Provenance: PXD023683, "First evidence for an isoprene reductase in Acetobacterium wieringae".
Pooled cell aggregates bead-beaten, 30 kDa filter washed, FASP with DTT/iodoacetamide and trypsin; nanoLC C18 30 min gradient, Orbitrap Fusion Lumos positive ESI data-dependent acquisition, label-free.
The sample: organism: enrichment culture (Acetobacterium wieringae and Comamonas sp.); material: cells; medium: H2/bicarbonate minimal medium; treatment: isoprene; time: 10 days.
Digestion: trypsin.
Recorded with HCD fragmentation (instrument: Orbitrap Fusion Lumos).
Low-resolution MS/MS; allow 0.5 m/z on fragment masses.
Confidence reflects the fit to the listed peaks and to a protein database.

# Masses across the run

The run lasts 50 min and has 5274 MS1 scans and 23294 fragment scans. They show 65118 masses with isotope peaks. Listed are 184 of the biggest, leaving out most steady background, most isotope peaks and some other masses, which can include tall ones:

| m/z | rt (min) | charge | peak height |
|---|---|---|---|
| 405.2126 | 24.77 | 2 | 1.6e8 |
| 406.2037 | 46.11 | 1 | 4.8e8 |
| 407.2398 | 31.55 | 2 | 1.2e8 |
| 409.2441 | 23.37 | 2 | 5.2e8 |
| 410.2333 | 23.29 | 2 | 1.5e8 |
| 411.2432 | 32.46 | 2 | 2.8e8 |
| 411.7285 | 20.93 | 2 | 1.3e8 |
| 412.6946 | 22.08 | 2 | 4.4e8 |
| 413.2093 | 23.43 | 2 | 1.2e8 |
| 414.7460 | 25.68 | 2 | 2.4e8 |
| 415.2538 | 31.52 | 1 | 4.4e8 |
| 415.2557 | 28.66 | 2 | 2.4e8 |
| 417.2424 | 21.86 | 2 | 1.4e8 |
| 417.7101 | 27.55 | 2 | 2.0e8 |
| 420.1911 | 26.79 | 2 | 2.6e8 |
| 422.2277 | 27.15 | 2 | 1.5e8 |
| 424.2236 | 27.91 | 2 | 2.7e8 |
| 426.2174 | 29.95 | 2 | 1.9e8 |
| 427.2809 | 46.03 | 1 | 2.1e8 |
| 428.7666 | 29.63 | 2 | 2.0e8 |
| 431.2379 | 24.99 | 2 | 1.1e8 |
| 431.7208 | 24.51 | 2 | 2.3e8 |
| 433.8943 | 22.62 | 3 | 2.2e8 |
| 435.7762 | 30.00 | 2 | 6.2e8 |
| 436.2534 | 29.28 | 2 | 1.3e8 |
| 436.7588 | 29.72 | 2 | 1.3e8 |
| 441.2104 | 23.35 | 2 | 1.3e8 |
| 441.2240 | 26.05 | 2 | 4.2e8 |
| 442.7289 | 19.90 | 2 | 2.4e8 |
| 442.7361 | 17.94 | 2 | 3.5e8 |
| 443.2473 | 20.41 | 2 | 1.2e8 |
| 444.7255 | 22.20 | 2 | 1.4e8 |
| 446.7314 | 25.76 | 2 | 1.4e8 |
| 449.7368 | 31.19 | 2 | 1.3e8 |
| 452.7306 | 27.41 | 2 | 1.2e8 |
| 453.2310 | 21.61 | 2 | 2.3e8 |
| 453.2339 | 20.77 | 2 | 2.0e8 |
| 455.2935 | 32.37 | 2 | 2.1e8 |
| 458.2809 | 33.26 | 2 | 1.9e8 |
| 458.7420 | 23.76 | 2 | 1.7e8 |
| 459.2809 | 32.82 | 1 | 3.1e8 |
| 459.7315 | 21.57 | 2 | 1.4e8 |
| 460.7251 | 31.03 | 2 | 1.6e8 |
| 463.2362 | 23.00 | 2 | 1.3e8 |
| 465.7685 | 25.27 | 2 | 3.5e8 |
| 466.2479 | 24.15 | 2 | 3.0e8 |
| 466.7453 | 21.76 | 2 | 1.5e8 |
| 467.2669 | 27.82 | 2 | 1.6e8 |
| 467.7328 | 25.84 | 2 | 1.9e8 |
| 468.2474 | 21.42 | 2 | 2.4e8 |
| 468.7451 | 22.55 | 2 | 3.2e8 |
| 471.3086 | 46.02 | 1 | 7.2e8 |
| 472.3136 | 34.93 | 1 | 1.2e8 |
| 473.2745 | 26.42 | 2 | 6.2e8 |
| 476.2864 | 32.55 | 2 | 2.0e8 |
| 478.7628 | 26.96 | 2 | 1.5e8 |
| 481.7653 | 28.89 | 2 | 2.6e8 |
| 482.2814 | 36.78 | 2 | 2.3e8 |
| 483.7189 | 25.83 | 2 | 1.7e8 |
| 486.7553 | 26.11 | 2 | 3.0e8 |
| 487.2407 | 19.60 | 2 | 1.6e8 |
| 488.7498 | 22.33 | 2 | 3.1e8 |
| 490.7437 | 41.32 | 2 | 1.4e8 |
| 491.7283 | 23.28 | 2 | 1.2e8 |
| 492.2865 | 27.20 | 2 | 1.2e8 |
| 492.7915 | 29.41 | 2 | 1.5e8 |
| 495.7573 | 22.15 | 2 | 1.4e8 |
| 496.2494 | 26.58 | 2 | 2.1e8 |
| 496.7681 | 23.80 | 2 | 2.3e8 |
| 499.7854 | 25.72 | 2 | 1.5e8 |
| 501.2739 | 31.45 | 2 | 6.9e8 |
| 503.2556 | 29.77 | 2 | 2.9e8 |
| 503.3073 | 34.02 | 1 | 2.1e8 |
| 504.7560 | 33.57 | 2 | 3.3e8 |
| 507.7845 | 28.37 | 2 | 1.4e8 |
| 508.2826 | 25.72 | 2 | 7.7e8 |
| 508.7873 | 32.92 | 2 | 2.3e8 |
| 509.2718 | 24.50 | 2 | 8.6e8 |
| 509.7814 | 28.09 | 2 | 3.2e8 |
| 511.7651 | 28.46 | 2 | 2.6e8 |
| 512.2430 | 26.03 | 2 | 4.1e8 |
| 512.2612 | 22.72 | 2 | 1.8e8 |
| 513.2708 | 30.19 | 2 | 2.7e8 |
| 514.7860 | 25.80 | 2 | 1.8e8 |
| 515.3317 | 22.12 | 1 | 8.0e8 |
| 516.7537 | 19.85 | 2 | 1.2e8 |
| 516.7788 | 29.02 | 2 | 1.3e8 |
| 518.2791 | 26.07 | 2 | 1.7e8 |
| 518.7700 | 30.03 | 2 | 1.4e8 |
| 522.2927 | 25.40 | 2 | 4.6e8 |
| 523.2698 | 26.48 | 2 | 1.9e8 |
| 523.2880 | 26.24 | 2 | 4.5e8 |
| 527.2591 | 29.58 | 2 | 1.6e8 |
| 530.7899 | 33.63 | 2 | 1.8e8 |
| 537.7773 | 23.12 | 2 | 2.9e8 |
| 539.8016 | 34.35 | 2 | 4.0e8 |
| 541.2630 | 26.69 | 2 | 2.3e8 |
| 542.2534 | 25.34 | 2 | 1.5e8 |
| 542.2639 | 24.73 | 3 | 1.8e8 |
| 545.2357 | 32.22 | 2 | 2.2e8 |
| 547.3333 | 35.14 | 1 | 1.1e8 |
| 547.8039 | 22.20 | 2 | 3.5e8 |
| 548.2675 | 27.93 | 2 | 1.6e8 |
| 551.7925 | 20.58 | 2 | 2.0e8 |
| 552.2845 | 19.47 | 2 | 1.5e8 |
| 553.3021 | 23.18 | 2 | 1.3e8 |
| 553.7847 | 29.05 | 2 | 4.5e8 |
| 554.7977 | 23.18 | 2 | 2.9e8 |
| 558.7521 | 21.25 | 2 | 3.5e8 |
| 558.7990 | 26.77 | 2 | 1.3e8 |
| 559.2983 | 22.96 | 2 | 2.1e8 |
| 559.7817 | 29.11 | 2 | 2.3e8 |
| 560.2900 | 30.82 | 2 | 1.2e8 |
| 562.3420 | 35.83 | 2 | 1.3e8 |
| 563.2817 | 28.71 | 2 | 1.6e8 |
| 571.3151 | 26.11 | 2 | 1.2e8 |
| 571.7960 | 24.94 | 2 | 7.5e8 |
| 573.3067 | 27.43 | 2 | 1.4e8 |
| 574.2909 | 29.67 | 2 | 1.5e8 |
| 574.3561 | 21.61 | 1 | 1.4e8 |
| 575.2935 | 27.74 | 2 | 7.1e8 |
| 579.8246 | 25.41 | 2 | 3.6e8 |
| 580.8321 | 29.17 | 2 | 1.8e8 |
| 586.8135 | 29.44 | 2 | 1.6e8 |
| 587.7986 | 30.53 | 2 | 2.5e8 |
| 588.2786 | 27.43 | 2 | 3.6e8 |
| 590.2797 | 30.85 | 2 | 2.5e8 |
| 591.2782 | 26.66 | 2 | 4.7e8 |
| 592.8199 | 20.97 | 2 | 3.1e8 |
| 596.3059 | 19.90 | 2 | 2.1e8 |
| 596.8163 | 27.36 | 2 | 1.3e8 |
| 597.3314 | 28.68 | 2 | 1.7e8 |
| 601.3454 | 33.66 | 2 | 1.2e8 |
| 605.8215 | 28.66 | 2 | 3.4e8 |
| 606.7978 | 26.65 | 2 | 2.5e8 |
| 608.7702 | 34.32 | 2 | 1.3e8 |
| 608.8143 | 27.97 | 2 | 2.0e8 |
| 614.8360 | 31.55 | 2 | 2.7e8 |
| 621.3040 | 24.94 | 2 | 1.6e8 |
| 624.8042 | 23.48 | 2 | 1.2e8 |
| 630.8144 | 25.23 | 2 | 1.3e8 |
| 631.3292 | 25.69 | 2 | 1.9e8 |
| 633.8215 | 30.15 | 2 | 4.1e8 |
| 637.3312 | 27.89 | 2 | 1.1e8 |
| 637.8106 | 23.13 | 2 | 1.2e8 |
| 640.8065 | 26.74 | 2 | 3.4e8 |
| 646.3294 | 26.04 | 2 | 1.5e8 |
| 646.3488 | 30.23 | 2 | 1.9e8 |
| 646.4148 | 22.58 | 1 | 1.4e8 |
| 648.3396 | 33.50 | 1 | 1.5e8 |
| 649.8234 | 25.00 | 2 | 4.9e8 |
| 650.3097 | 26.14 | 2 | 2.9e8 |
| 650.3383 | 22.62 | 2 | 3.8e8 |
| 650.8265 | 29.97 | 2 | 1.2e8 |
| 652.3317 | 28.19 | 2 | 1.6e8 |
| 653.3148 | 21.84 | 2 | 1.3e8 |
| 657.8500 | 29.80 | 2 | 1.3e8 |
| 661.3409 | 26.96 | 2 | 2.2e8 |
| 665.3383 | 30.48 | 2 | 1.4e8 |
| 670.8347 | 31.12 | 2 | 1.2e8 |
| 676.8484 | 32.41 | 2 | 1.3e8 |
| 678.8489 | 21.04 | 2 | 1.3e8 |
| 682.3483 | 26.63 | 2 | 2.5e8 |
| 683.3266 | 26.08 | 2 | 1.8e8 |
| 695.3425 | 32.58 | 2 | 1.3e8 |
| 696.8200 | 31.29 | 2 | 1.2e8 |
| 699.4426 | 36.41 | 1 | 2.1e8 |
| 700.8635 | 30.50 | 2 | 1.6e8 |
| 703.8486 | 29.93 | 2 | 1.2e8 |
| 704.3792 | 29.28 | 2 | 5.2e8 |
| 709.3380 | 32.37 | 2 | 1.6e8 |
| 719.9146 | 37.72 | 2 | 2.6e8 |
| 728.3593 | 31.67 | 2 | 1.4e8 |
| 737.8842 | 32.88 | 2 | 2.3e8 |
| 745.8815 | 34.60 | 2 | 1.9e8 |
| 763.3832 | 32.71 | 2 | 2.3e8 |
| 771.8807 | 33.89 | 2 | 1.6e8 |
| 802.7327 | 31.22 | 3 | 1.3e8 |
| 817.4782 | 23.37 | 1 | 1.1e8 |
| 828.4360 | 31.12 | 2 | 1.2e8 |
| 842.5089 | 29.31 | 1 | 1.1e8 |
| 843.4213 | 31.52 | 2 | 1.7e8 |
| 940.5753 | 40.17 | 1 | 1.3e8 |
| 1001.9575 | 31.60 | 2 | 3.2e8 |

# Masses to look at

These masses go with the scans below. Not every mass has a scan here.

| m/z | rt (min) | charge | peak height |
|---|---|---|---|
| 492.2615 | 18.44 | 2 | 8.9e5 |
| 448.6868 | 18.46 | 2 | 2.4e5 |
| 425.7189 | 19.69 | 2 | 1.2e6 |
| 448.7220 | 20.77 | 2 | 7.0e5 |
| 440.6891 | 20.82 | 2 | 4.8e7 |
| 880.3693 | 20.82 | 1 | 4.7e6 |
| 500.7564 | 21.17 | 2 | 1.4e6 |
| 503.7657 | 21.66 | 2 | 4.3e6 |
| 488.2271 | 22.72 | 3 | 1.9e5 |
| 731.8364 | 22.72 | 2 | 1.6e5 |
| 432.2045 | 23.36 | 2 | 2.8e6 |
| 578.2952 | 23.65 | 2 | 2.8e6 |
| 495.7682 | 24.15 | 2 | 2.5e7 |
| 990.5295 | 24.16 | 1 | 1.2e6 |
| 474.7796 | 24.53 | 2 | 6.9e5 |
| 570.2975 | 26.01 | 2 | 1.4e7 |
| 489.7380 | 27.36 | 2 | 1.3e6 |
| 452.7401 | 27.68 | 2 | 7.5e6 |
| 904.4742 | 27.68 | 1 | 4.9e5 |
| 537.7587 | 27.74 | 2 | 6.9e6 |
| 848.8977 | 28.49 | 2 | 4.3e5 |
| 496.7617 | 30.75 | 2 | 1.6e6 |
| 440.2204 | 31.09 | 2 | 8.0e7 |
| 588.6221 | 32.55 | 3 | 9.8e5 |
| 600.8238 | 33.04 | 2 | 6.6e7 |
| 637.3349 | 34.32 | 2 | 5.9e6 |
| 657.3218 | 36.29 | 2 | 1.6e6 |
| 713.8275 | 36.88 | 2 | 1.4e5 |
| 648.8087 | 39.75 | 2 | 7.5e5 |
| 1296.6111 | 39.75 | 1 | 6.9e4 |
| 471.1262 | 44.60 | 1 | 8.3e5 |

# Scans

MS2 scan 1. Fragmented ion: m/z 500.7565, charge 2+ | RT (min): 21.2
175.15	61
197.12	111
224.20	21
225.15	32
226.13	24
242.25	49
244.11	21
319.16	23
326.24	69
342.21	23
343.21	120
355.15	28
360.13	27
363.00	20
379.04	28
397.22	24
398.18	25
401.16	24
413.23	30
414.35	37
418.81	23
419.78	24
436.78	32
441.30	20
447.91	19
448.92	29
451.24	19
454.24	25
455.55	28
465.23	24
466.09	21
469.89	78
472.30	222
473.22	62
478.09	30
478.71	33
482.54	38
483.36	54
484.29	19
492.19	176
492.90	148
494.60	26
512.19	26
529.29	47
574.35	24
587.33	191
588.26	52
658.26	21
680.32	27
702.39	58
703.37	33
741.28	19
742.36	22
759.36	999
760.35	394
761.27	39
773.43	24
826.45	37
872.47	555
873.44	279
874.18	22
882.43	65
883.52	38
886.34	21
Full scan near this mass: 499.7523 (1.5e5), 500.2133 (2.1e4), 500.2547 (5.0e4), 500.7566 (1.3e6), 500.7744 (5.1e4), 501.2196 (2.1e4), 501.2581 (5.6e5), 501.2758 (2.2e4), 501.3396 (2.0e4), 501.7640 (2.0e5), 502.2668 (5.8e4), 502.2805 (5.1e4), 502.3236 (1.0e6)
Possible identities: {"KIGDDEPAR": 0.99}
Peak annotations: y7+ = 759.36, y8+ = 872.47, y7+ isotope = 760.35, y8+ isotope = 873.44, y4+ = 472.30, y5+ = 587.33, y3+ = 343.21, y3-NH3+ = 326.24, y4+ isotope = 473.22, y1+ = 175.15, y6+ = 702.39, y5+ isotope = 588.26, b2+ = 242.25, b5+ = 529.29, b4+ = 414.35, b8+ = 826.45, y6+ isotope = 703.37, b2-NH3+ = 225.15, b5-NH3+ = 512.19, y4-H2O+ = 454.24, b4-NH3+ = 397.22, y7-NH3+ = 742.36, b6+ = 658.26, b2-H2O+ = 224.20, y7-H2O+ = 741.28

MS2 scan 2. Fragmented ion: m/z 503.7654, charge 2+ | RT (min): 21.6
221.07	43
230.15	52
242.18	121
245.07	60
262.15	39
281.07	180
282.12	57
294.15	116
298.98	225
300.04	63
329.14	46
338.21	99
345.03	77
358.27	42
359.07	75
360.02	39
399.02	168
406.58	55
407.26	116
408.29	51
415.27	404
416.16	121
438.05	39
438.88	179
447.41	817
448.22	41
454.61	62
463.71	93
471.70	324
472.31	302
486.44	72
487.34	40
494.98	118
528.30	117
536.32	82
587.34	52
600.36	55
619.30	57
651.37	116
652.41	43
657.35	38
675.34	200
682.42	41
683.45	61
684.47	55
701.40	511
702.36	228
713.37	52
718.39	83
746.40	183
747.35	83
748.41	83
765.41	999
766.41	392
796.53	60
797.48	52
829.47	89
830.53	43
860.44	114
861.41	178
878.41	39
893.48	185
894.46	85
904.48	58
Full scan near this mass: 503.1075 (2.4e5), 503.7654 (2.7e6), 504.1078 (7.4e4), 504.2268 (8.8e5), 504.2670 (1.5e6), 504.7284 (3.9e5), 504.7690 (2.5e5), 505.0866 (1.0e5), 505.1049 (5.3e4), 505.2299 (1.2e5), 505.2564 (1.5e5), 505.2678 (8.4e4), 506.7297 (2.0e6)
Possible identities: {"IKNDELM[Oxidation]K": 0.99}
Peak annotations: y6+ = 765.41, y7++ = 447.41, y6+ isotope = 766.41, y7+ = 893.48, b2+ = 242.18, parent-H2O++ = 494.98, y5+ = 651.37, y3+ = 407.26, y2+ = 294.15, b7+ = 860.44, b3-H2O+ = 338.21, y7+ isotope = 894.46, y4+ = 536.32, b5+ = 600.36, b6+ = 713.37, y5+ isotope = 652.41

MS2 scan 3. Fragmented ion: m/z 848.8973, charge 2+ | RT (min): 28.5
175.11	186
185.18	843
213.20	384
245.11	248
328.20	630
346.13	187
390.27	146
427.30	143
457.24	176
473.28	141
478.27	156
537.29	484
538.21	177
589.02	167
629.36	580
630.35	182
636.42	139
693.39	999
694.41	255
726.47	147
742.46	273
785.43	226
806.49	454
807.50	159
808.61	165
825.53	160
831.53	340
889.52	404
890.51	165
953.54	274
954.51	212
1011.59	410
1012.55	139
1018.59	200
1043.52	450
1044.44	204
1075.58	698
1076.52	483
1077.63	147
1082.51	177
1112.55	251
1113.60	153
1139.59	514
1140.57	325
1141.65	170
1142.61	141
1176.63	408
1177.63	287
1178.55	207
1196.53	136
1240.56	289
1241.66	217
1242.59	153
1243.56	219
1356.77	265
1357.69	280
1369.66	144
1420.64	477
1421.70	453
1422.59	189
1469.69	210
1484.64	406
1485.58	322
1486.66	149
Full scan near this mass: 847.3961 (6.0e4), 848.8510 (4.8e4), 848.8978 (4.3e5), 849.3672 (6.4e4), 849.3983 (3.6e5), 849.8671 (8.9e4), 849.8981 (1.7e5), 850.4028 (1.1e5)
Possible identities: {"VIDETGEM[Oxidation]LGVM[Oxidation]NTR": 0.99}
Peak annotations: y6+ = 693.39, a2+ = 185.18, b3+ = 328.20, y10+ = 1139.59, y4+ = 537.29, y7+ = 806.49, b10-H2O+ = 1043.52, y13+ = 1484.64, b2+ = 213.20, y10+ isotope = 1140.57, y13+ isotope = 1485.58, y11+ = 1240.56, y8+ = 953.54, y6+ isotope = 694.41, y11+ isotope = 1241.66, y8+ isotope = 954.51, b10-H2O+ isotope = 1044.44, y1+ = 175.11, y9+ = 1082.51, y4+ isotope = 538.21, b4+ = 457.24, y7+ isotope = 807.50, b7-H2O+ = 726.47, y3+ = 390.27, y12+ = 1369.66, y5+ = 636.42

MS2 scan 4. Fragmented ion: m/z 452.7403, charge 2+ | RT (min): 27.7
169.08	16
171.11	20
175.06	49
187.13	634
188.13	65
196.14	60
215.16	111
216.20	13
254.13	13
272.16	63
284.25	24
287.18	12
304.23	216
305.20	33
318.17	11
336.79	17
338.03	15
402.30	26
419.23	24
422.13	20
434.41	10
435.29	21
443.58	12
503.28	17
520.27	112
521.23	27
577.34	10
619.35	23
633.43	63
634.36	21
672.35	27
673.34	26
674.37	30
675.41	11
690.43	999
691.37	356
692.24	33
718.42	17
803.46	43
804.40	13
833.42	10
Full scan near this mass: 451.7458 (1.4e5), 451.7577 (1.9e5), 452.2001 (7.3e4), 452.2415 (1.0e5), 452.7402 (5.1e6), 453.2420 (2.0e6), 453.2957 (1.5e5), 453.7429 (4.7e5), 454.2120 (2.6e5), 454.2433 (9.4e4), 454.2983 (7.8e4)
Possible identities: {"TLGLTDER": 0.99}
Peak annotations: y6+ = 690.43, a2+ = 187.13, y6+ isotope = 691.37, y2+ = 304.23, y4+ = 520.27, b2+ = 215.16, y5+ = 633.43, b3+ = 272.16, y1+ = 175.06, y7+ = 803.46, y4+ isotope = 521.23, y6-H2O+ = 672.35, y3+ = 419.23, y5+ isotope = 634.36, y7+ isotope = 804.40

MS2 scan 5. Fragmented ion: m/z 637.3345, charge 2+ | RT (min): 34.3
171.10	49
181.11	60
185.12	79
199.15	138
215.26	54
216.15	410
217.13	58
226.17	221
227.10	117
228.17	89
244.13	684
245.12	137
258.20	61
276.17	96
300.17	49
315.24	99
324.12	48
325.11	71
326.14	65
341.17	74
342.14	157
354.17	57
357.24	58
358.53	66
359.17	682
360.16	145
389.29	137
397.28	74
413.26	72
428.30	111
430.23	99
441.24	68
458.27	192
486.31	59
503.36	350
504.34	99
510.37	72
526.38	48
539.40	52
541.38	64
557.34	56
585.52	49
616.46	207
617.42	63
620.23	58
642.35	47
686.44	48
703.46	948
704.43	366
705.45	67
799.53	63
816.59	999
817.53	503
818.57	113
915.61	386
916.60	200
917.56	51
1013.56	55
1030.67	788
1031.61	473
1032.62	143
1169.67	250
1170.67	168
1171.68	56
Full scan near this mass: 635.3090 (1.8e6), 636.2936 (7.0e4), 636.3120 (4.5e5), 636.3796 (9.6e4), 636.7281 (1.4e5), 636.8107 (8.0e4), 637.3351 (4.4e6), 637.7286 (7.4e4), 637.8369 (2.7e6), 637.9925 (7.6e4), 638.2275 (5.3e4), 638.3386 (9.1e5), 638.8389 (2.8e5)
Possible identities: {"NEDVLSINLEK": 0.99}
Peak annotations: y7+ = 816.59, y6+ = 703.46, y9+ = 1030.67, b2+ = 244.13, b3+ = 359.17, y7+ isotope = 817.53, y9+ isotope = 1031.61, a2+ = 216.15, y8+ = 915.61, y6+ isotope = 704.43, y4+ = 503.36, b2-H2O+ = 226.17, y5+ = 616.46, y8+ isotope = 916.60, b4+ = 458.27, b3-NH3+ = 342.14, b3+ isotope = 360.16, y3+ = 389.29, a4+ = 430.23, y4+ isotope = 504.34, y2+ = 276.17, b3-H2O+ = 341.17, b4-NH3+ = 441.24, y7-NH3+ = 799.53, y5+ isotope = 617.42, y2-H2O+ = 258.20, y4-NH3+ = 486.31, y9-NH3+ = 1013.56, y6-NH3+ = 686.44

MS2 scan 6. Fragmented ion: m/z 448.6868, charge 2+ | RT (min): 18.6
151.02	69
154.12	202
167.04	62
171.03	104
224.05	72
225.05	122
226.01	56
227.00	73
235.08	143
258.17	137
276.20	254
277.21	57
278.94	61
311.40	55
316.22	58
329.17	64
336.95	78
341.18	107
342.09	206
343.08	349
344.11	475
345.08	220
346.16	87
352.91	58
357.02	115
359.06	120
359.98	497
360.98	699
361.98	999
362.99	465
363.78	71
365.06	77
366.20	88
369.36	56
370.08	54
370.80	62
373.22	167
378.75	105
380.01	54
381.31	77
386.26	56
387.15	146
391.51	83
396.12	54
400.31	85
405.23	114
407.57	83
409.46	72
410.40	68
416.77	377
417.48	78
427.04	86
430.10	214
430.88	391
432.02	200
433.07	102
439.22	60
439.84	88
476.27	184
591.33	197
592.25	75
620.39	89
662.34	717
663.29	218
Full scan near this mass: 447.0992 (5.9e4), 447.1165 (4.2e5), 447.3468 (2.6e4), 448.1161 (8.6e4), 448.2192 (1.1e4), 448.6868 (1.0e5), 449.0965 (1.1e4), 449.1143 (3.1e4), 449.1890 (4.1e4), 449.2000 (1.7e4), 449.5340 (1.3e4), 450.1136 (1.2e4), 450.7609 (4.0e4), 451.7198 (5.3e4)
Possible identities: {"SM[Oxidation]ADAEEK": 0.90}
Peak annotations: y6+ = 662.34, y2+ = 276.20, y6+ isotope = 663.29, y5+ = 591.33, y4+ = 476.27, b2+ = 235.08, y2-H2O+ = 258.17, y3+ = 405.23, parent-H2O++ = 439.84, y5+ isotope = 592.25

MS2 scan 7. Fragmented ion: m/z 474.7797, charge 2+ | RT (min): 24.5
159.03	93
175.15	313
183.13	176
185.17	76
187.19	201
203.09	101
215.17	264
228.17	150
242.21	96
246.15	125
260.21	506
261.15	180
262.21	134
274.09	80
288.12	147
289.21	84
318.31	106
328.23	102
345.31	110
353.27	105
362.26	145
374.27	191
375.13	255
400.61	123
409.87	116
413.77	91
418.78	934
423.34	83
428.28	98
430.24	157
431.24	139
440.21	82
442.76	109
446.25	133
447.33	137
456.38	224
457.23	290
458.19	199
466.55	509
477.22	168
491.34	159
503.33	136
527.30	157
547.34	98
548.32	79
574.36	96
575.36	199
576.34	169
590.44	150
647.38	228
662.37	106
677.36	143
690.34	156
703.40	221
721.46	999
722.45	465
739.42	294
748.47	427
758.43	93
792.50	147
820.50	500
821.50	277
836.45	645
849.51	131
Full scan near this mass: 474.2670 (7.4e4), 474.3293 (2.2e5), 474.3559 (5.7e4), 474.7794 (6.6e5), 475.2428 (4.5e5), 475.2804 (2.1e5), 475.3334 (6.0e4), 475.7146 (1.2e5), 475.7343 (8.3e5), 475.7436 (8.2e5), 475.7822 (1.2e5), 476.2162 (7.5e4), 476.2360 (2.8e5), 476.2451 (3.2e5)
Possible identities: {"KVFAEGAVK": 0.98}
Peak annotations: y7+ = 721.46, y8+ = 820.50, y7+ isotope = 722.45, y8+ isotope = 821.50, b3+ = 375.13, b7+ = 703.40, b5+ = 575.36, y4+ = 374.27, b2+ = 228.17, y5+ = 503.33, b4+ = 446.25, y2+ = 246.15, b4-H2O+ = 428.28, y6+ = 574.36

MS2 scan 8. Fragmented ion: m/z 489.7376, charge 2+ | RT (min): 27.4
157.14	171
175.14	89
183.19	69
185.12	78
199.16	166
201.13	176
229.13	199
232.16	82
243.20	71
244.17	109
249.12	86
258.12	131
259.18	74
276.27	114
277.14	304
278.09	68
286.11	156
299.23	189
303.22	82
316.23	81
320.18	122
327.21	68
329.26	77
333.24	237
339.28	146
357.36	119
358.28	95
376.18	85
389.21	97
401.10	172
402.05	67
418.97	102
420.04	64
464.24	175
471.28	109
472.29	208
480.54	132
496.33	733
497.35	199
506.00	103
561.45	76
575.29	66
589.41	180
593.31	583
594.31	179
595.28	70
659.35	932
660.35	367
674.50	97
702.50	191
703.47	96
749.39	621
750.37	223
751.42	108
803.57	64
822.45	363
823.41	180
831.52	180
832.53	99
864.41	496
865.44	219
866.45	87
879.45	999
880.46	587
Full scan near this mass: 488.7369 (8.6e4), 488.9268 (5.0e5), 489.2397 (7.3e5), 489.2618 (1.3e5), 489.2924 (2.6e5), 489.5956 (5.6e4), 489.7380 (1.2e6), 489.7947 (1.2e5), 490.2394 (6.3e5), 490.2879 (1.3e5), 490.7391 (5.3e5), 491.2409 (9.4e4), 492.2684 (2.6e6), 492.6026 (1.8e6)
Possible identities: {"VGYYYTGR": 0.99}
Peak annotations: y7+ = 879.45, y5+ = 659.35, y4+ = 496.33, y7+ isotope = 880.46, y5+ isotope = 660.35, y6+ = 822.45, y3+ = 333.24, y4+ isotope = 497.35, y6+ isotope = 823.41, b2+ = 157.14, b3+ = 320.18, y1+ = 175.14, y2+ = 232.16, y3-NH3+ = 316.23

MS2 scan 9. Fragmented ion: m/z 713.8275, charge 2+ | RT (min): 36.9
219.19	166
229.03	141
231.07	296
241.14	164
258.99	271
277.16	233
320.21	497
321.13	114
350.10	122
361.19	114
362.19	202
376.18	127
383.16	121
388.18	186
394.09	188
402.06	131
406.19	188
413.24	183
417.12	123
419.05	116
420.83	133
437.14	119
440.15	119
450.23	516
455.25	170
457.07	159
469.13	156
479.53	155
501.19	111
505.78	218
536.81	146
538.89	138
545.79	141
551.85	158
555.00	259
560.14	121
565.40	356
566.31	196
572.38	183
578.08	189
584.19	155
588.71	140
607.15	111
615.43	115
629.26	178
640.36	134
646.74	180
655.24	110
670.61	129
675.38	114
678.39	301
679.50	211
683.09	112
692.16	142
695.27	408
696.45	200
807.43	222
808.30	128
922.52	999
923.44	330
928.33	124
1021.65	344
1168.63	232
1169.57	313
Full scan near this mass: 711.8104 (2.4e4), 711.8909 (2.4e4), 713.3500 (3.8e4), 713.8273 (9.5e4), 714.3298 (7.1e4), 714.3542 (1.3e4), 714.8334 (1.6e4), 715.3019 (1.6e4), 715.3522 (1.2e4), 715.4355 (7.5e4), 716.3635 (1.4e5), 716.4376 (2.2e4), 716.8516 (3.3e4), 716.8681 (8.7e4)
Possible identities: {"EEFVDEIDGFAR": 0.99}
Peak annotations: y8+ = 922.52, y4+ = 450.23, y5+ = 565.40, y9+ = 1021.65, y8+ isotope = 923.44, y6+ = 678.39, a2+ = 231.07, b2+ = 258.99, y10+ = 1168.63, y7+ = 807.43, b3+ = 406.19, b3-H2O+ = 388.18, b2-H2O+ = 241.14, y7+ isotope = 808.30

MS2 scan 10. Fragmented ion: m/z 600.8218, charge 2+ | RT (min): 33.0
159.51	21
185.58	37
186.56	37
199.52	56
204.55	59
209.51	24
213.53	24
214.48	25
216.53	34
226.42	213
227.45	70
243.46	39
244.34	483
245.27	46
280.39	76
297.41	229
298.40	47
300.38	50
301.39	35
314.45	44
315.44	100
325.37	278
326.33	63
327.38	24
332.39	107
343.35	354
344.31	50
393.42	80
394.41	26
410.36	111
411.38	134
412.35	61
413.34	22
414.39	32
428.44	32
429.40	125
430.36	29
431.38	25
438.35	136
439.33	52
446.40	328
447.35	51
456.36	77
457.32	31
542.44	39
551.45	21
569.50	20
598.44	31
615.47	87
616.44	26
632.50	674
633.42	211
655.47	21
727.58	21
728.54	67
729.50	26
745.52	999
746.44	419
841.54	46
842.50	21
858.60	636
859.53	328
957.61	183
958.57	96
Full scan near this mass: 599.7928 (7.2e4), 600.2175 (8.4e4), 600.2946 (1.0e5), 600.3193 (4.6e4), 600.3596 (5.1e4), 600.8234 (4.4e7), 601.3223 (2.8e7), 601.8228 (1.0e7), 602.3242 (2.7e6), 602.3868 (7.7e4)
Possible identities: {"ENVILWNQGK": 0.99}
Peak annotations: y6+ = 745.52, y5+ = 632.50, y7+ = 858.60, b2+ = 244.34, y6+ isotope = 746.44, b3+ = 343.35, y4+ = 446.40, y7+ isotope = 859.53, b3-H2O+ = 325.37, y5+ isotope = 633.42, y8+ = 957.61, b4-H2O+ = 438.35, y4-NH3+ = 429.40, y3+ = 332.39, a3+ or y3-NH3+ = 315.44, y8+ isotope = 958.57, y5-NH3+ = 615.47, b4+ = 456.36, y6-NH3+ = 728.54, y4+ isotope = 447.35, b4+ isotope = 457.32, y4-NH3+ isotope = 430.36, y5-NH3+ isotope = 616.44, y6-NH3+ isotope = 729.50, b5-H2O+ = 551.45, b5+ = 569.50

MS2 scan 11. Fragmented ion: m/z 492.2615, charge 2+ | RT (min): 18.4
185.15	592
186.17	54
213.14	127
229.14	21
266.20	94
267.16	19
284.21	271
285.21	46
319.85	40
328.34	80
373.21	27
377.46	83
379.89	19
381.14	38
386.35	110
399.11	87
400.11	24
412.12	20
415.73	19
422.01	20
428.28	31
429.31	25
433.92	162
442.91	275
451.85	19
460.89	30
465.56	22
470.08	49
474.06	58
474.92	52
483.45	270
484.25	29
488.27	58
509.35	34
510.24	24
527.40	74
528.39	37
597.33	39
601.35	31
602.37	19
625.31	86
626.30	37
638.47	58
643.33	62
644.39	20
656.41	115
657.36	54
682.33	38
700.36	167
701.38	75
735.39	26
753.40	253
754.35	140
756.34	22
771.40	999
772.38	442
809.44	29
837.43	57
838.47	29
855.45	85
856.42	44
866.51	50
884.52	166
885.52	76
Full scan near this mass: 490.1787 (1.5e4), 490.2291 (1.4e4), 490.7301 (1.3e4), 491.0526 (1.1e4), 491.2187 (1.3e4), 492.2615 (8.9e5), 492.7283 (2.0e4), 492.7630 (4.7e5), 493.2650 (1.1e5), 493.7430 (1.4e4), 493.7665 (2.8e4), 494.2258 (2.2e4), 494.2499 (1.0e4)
Possible identities: {"VIDEKDHK": 0.99}
Peak annotations: y6+ = 771.40, a2+ = 185.15, y6+ isotope = 772.38, y7++ = 442.91, y2+ = 284.21, parent-H2O++ = 483.45, y6-H2O+ = 753.40, b6+ = 700.36, y7+ = 884.52, y7-H2O++ = 433.92, b2+ = 213.14, y5+ = 656.41, y6++ = 386.35, y2-H2O+ = 266.20, y3+ = 399.11, y6-H2O++ = 377.46, b3+ = 328.34, y7+ isotope = 885.52, b6+ isotope = 701.38, y4+ = 527.40, b7+ = 837.43, y5+ isotope = 657.36, y7-H2O+ = 866.51, y3-H2O+ = 381.14, b6-H2O+ = 682.33, y4-H2O+ = 509.35, b7+ isotope = 838.47, a7+ = 809.44, y3+ isotope = 400.11

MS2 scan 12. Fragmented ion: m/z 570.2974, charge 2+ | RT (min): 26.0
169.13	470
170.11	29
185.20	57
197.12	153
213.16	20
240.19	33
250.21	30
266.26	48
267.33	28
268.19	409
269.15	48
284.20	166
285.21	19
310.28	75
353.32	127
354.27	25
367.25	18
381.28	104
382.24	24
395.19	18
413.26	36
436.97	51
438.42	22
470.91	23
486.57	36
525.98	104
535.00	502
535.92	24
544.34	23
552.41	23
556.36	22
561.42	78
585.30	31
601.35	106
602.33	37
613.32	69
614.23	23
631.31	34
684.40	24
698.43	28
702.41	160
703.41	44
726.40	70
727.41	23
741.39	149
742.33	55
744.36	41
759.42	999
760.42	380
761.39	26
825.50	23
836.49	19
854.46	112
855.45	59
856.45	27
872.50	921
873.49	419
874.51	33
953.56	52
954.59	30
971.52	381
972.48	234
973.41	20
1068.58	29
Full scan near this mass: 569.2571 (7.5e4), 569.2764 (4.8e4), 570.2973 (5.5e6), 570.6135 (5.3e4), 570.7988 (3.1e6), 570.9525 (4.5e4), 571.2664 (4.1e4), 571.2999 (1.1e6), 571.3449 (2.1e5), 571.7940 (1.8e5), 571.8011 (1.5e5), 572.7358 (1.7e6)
Possible identities: {"APVIGTGMEHK": 0.99}
Peak annotations: y7+ = 759.42, y8+ = 872.50, y10++ = 535.00, b2+ = 169.13, y8+ isotope = 873.49, b3+ = 268.19, y9+ = 971.52, y7+ isotope = 760.42, y9+ isotope = 972.48, y2+ = 284.20, y6+ = 702.41, y7-H2O+ = 741.39, a4+ = 353.32, y8-H2O+ = 854.46, y5+ = 601.35, b4+ = 381.28, y10-H2O++ = 525.98, parent-H2O++ = 561.42, y9-H2O+ = 953.56, y2-H2O+ = 266.26, y6+ isotope = 703.41, y5+ isotope = 602.33, y3+ = 413.26, a3+ = 240.19, b3-H2O+ = 250.21, y10+ = 1068.58, b9+ = 856.45, b4+ isotope = 382.24, y6-H2O+ = 684.40, y4+ = 544.34, b8+ = 727.41, b5+ = 438.42, y3-H2O+ = 395.19

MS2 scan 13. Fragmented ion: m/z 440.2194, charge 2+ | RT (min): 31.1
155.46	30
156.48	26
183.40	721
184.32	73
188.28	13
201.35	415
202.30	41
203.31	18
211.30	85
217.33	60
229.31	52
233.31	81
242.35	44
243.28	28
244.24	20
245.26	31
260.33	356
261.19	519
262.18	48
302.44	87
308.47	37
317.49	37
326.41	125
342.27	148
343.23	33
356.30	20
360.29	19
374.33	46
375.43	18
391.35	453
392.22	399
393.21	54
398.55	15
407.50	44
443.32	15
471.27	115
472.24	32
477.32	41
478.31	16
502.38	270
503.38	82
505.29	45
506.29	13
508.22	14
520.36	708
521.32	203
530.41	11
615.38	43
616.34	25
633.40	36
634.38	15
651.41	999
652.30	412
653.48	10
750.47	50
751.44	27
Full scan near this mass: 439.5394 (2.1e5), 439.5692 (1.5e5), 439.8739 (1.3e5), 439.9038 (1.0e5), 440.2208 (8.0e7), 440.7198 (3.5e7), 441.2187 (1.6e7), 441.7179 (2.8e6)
Possible identities: {"EVMEMLK": 0.85}
Peak annotations: y5+ = 651.41, y4+ = 520.36, y3+ = 391.35, a2+ = 201.35, y5+ isotope = 652.30, y2+ = 260.33, y4-H2O+ = 502.38, y4+ isotope = 521.32, b3-H2O+ = 342.27, y5++ = 326.41, b4-H2O+ = 471.27, b2-H2O+ = 211.30, b2+ = 229.31, y6+ = 750.47, y3-NH3+ = 374.33, y2-H2O+ = 242.35, y5-H2O+ = 633.40, b4-H2O+ isotope = 472.24, y6+ isotope = 751.44, b3+ = 360.29

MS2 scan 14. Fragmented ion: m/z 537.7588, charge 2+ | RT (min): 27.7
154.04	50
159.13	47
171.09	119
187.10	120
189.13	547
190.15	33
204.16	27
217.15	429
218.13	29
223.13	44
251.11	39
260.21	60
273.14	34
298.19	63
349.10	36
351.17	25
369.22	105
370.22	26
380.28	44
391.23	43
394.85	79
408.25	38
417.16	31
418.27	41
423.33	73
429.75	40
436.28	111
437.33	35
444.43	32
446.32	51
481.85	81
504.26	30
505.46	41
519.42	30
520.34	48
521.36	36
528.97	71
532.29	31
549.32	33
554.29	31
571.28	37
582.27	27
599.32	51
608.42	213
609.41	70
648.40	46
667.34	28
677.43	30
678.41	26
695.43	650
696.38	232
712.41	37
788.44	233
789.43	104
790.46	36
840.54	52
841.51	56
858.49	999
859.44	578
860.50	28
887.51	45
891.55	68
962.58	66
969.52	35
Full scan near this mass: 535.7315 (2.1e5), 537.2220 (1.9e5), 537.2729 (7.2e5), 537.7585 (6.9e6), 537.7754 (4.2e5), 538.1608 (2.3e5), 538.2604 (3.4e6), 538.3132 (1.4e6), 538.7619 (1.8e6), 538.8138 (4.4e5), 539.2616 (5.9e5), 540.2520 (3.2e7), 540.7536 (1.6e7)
Possible identities: {"SEYSANYLK": 0.99}
Peak annotations: y7+ = 858.49, y6+ = 695.43, y7+ isotope = 859.44, a2+ = 189.13, b2+ = 217.15, y6+ isotope = 696.38, y5+ = 608.42, y3+ = 423.33, y5+ isotope = 609.41, y2+ = 260.21, y7-NH3+ = 841.51, y7-H2O+ = 840.54, b3+ = 380.28, y7++ = 429.75, y8-H2O+ = 969.52, y6-H2O+ = 677.43

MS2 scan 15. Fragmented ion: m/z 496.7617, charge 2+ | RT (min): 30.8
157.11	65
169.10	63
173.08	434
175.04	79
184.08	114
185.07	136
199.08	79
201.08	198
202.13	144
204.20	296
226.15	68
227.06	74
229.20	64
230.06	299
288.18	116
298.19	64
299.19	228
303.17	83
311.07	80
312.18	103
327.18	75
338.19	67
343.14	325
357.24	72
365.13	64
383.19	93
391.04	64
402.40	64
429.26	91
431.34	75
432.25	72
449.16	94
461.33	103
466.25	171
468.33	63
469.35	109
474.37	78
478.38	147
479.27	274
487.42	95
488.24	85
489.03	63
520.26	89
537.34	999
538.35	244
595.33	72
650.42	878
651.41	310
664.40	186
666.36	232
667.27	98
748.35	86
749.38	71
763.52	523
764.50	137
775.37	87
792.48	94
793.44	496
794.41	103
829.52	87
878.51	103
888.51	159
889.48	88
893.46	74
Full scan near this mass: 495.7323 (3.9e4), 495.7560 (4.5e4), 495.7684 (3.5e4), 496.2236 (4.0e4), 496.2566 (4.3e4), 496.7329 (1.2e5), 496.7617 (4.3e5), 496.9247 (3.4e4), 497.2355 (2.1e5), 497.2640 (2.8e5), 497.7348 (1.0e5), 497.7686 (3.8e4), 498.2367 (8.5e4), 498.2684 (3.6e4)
Possible identities: {"NDLLAQYR": 0.99}
Peak annotations: y4+ = 537.34, y5+ = 650.42, y6+ = 763.52, b3+ = 343.14, y5+ isotope = 651.41, b2+ = 230.06, y4+ isotope = 538.35, y3+ = 466.25, y6+ isotope = 764.50, y7+ = 878.51, y4-NH3+ = 520.26, y1+ = 175.04, y2+ = 338.19, y1-H2O+ = 157.11

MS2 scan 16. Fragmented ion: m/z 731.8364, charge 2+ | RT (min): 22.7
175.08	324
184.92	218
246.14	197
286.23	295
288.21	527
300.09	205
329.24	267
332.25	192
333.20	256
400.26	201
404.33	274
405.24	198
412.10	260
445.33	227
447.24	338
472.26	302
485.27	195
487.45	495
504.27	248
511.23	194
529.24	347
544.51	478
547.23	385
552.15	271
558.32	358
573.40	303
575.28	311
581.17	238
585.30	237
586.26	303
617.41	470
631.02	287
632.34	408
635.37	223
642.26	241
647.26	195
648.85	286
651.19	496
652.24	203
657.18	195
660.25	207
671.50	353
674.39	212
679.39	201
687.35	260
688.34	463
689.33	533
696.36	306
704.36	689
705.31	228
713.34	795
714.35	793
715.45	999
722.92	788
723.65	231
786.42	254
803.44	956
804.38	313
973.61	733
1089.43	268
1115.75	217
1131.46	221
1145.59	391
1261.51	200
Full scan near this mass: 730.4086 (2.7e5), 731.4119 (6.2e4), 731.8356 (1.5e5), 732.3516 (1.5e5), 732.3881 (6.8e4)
Possible identities: {"DSDGDGIVEKDGQK": 0.99}
Peak annotations: y7+ = 803.44, parent-H2O++ = 722.92, y9+ = 973.61, y6+ = 704.36, y9++ = 487.45, y11+ = 1145.59, b6+ = 547.23, b6-H2O+ = 529.24, y4+ = 447.24, a2+ = 175.08, y7+ isotope = 804.38, y5+ = 575.28, y11++ = 573.40, y12++ = 631.02, y6-NH3+ = 687.35, y7-NH3+ = 786.42, b7-H2O+ = 642.26, y6+ isotope = 705.31, b11+ = 1131.46, y13++ = 674.39, b7+ = 660.25, b3-H2O+ = 300.09, y3+ = 332.25

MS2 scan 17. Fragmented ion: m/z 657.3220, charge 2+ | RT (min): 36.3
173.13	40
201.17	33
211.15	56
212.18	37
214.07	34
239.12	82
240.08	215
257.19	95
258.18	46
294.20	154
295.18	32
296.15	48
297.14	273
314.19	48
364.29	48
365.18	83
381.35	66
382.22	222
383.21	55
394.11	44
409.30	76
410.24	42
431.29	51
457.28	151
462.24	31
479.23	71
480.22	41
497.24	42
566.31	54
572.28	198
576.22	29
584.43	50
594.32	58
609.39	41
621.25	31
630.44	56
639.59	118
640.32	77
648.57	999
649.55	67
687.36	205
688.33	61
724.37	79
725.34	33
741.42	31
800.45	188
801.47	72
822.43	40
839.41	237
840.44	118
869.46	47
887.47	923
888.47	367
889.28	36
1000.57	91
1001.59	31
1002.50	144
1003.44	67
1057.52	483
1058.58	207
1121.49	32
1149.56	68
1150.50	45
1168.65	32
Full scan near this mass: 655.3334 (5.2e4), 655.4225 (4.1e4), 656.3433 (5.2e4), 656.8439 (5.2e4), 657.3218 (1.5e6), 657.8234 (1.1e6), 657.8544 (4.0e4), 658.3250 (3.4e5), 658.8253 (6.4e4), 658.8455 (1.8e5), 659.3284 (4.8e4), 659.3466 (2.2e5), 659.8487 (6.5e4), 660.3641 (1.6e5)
Possible identities: {"QQGISLDDYFK": 0.99}
Peak annotations: parent-H2O++ = 648.57, y7+ = 887.47, y9+ = 1057.52, y7+ isotope = 888.47, b3-NH3+ = 297.14, b8-H2O+ = 839.41, b2-NH3+ = 240.08, y9+ isotope = 1058.58, y5+ = 687.36, y4+ = 572.28, y6+ = 800.45, y2+ = 294.20, y3+ = 457.28, b9-H2O+ = 1002.50, b2+ = 257.19, y8+ = 1000.57, b2-H2O+ = 239.12, b7-H2O+ = 724.37, b4-H2O+ = 409.30, y6+ isotope = 801.47, b10-H2O+ = 1149.56, y5+ isotope = 688.33, b3+ = 314.19, b3-H2O+ = 296.15, y7-H2O+ = 869.46, b5-NH3+ = 497.24, b6-H2O+ = 609.39, y10-NH3+ = 1168.65, y8+ isotope = 1001.59

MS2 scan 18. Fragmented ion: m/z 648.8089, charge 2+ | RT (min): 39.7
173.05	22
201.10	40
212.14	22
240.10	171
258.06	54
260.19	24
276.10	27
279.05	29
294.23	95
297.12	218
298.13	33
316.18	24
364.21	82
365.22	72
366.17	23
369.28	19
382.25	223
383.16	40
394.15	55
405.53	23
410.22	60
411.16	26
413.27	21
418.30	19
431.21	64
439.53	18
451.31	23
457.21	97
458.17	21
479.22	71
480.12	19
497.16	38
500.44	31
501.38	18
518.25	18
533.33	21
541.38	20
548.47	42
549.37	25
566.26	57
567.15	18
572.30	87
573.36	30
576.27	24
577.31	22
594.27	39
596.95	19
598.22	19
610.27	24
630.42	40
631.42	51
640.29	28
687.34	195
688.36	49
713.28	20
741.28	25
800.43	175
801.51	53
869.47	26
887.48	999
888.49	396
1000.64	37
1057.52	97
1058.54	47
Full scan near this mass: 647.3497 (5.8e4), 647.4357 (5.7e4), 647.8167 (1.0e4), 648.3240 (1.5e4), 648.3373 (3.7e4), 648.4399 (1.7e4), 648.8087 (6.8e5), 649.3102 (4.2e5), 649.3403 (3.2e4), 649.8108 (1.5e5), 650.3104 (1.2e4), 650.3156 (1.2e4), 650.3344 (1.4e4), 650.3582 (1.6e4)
Against scan 17, the neutral mass is about 17.03 Da lighter. Shared peaks include scan 17's y2+, y3+, y4+, y5+, y6+, y7+, y8+ and y9+. Moved by the same mass: that scan's b2+ to 240.10, b3+ to 297.12.
Possible identities: {"[Gln->pyro-Glu]-QQGISLDDYFK": 0.99}
Peak annotations: y7+ = 887.48, y7+ isotope = 888.49, a4+ = 382.25, b3+ = 297.12, y5+ = 687.34, y6+ = 800.43, b2+ = 240.10, y9+ = 1057.52, y3+ = 457.21, y2+ = 294.23, y4+ = 572.30, b5-H2O+ = 479.22, b4+ = 410.22, y6+ isotope = 801.51, y5+ isotope = 688.36, y9+ isotope = 1058.54, b5+ = 497.16, y8+ = 1000.64, y4+ isotope = 573.36, b3-H2O+ = 279.05, y2-H2O+ = 276.10, y7-H2O+ = 869.47, b6+ = 610.27, a2+ = 212.14, y3+ isotope = 458.17, b5-H2O+ isotope = 480.12

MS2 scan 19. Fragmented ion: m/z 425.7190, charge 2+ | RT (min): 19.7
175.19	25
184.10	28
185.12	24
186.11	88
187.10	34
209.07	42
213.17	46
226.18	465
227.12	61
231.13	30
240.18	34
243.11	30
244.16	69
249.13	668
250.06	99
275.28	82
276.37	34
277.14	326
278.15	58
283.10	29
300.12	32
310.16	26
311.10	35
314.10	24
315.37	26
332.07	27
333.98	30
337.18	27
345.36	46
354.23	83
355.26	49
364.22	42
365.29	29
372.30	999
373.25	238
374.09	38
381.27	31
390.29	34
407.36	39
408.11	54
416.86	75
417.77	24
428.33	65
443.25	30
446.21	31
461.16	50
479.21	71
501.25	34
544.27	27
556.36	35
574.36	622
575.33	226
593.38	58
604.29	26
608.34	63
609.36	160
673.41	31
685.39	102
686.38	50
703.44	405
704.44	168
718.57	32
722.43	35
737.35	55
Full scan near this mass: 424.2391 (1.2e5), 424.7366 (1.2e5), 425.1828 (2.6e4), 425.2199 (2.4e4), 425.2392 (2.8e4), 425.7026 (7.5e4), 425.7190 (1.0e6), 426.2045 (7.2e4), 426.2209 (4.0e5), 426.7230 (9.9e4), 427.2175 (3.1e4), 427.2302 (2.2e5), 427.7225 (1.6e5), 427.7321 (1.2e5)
Possible identities: {"FESDPKK": 0.99}
Peak annotations: y3+ = 372.30, a2+ = 249.13, y5+ = 574.36, y6+ = 703.44, b2+ = 277.14, y3+ isotope = 373.25, y5+ isotope = 575.33, y6-H2O+ = 685.39, y3-H2O+ = 354.23, y2+ = 275.28, b4+ = 479.21, b4-H2O+ = 461.16, b3+ = 364.22, y5-H2O+ = 556.36

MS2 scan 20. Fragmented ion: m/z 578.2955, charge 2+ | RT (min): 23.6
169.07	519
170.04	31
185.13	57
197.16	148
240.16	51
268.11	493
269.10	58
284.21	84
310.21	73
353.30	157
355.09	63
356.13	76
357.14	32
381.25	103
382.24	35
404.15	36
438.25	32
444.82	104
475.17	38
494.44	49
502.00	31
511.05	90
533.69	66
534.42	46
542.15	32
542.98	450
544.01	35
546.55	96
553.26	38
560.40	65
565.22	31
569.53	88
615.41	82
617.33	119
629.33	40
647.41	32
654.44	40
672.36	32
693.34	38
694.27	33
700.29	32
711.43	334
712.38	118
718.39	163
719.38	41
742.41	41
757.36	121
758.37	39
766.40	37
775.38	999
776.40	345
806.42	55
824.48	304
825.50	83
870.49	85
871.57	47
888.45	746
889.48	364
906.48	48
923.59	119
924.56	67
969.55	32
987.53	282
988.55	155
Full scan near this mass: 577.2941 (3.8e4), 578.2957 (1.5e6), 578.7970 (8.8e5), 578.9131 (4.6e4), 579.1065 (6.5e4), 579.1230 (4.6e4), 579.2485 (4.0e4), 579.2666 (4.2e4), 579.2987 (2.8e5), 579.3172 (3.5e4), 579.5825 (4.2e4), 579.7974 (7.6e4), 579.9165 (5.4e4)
Relative to scan 12, this peptide measures about 16.00 Da heavier. Recurring here: that scan's b2+, b3+, b4+, b5+ and y2+. Moved by the same mass: that scan's y4+ to 560.40, y5+ to 617.33, y6+ to 718.39, y7+ to 775.38, y8+ to 888.45.
Possible identities: {"APVIGTGM[Oxidation]EHK": 0.99}
Peak annotations: y7+ = 775.38, y8+ = 888.45, b2+ = 169.07, b3+ = 268.11, y10++ = 542.98, y8+ isotope = 889.48, y7+ isotope = 776.40, y9+ = 987.53, y6+ = 718.39, a4+ = 353.30, y9+ isotope = 988.55, y7-H2O+ = 757.36, y5+ = 617.33, y8++ = 444.82, b4+ = 381.25, parent-H2O++ = 569.53, y8-H2O+ = 870.49, y2+ = 284.21, y4+ = 560.40, a3+ = 240.16, y9++ = 494.44, y8-H2O+ isotope = 871.57, y6+ isotope = 719.38, b4+ isotope = 382.24, b5+ = 438.25, y6-H2O+ = 700.29, y9-H2O+ = 969.55

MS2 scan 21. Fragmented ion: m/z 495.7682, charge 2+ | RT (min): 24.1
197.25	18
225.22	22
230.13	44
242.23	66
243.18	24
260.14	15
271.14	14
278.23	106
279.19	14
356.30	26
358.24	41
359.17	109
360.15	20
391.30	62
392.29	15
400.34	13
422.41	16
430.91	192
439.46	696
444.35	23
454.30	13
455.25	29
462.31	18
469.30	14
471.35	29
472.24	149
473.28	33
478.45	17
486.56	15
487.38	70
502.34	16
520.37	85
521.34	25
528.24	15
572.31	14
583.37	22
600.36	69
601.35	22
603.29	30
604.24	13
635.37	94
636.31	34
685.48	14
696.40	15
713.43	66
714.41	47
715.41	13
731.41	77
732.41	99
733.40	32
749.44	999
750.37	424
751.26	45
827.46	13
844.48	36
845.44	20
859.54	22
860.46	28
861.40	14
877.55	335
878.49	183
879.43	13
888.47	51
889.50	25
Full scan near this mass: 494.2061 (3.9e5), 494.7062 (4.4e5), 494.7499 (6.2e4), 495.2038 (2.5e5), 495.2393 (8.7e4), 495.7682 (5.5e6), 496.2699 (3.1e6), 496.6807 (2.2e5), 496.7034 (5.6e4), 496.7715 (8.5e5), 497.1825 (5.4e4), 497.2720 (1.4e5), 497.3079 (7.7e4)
Relative to scan 2, this peptide measures about 15.99 Da lighter. Shared peaks include scan 2's b2+, b5+ and b6+. Shifted by that mass: that scan's b7+ to 844.48, y2+ to 278.23, y3+ to 391.30, y4+ to 520.37, y5+ to 635.37.
Possible identities: {"IKNDELMK": 0.99}
Peak annotations: y6+ = 749.44, y7++ = 439.46, y6+ isotope = 750.37, y7+ = 877.55, y7+ isotope = 878.49, y2+ = 278.23, y6-NH3+ = 732.41, y5+ = 635.37, y4+ = 520.37, y6-H2O+ = 731.41, b5+ = 600.36, b2+ = 242.23, b6+ = 713.43, y3+ = 391.30, b7+ = 844.48, y5+ isotope = 636.31, y6-NH3+ isotope = 733.40, b4+ = 471.35, y7-NH3+ = 860.46, b3+ = 356.30, y4+ isotope = 521.34, b5-NH3+ = 583.37, b2-NH3+ = 225.22, b5+ isotope = 601.35, y7-H2O+ = 859.54, b7+ isotope = 845.44, y3+ isotope = 392.29, y7-NH3+ isotope = 861.40

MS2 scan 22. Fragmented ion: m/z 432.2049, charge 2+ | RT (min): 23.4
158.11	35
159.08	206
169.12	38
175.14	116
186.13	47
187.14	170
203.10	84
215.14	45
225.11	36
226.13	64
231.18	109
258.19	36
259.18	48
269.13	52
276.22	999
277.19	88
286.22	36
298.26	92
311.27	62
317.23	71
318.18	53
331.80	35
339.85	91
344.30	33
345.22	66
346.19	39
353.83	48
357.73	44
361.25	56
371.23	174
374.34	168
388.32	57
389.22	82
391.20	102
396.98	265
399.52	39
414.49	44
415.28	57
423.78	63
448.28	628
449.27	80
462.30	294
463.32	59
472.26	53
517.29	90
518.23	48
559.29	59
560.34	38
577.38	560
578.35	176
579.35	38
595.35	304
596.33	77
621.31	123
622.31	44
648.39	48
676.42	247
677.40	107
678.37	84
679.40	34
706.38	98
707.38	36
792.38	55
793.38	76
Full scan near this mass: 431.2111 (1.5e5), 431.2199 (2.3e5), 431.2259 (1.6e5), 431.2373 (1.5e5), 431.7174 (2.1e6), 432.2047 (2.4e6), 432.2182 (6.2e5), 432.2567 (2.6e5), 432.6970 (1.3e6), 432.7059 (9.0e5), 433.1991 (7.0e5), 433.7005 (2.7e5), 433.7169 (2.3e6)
Possible identities: unassigned

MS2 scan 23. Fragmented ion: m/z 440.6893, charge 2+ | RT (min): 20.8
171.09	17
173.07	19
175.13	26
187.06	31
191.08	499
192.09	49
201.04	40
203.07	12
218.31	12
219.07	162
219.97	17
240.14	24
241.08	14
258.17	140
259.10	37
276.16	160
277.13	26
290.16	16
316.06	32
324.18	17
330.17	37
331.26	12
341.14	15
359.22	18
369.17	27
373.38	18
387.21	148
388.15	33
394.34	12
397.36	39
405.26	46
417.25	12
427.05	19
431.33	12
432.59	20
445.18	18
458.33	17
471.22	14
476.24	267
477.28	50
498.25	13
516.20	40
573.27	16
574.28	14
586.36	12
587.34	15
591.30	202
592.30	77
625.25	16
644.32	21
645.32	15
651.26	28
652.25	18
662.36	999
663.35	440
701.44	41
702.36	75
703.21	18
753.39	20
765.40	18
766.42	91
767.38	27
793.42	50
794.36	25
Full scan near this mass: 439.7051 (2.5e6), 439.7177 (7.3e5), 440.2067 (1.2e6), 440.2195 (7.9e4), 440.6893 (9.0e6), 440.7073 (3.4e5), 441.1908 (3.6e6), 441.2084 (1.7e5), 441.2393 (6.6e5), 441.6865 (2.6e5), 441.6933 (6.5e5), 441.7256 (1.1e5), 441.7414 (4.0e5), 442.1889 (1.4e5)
Compared with scan 6, this peptide measures about 16.00 Da lighter. The peaks in common include that scan's y2+, y5+ and y6+. Shifted by that mass: scan 6's b2+ to 219.07.
Possible identities: {"SMADAEEK": 0.99}
Peak annotations: y6+ = 662.36, a2+ = 191.08, y6+ isotope = 663.35, y4+ or b5+ = 476.24, y5+ = 591.30, b2+ = 219.07, y2+ = 276.16, b4-H2O+ or y3-H2O+ = 387.21, y2-H2O+ = 258.17, y5+ isotope = 592.30, y7+ = 793.42, b2-H2O+ = 201.04, y7++ = 397.36, y7+ isotope = 794.36, y6-H2O+ = 644.32

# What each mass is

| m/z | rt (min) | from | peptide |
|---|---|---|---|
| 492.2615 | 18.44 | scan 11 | VIDEKDHK |
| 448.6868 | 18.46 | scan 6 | SM[Oxidation]ADAEEK |
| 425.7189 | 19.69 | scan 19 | FESDPKK |
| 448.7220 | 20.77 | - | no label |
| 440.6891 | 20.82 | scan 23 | SMADAEEK |
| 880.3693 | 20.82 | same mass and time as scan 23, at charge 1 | SMADAEEK |
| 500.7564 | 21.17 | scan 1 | KIGDDEPAR |
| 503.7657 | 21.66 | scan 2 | IKNDELM[Oxidation]K |
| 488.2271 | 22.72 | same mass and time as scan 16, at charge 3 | DSDGDGIVEKDGQK |
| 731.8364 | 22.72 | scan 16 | DSDGDGIVEKDGQK |
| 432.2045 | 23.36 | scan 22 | no label |
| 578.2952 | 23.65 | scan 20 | APVIGTGM[Oxidation]EHK |
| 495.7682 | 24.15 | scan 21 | IKNDELMK |
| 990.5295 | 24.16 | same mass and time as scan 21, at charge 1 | IKNDELMK |
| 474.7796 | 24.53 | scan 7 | KVFAEGAVK |
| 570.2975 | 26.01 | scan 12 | APVIGTGMEHK |
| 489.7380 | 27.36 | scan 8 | VGYYYTGR |
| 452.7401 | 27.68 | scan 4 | TLGLTDER |
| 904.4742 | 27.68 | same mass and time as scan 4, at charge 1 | TLGLTDER |
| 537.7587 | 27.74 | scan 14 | SEYSANYLK |
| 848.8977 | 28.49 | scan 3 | VIDETGEM[Oxidation]LGVM[Oxidation]NTR |
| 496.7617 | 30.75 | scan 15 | NDLLAQYR |
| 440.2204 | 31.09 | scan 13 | EVMEMLK |
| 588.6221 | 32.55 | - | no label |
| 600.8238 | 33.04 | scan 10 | ENVILWNQGK |
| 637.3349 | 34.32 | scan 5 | NEDVLSINLEK |
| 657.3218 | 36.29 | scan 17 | QQGISLDDYFK |
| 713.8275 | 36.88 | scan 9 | EEFVDEIDGFAR |
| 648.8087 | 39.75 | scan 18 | [Gln->pyro-Glu]-QQGISLDDYFK |
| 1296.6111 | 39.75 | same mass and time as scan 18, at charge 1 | [Gln->pyro-Glu]-QQGISLDDYFK |
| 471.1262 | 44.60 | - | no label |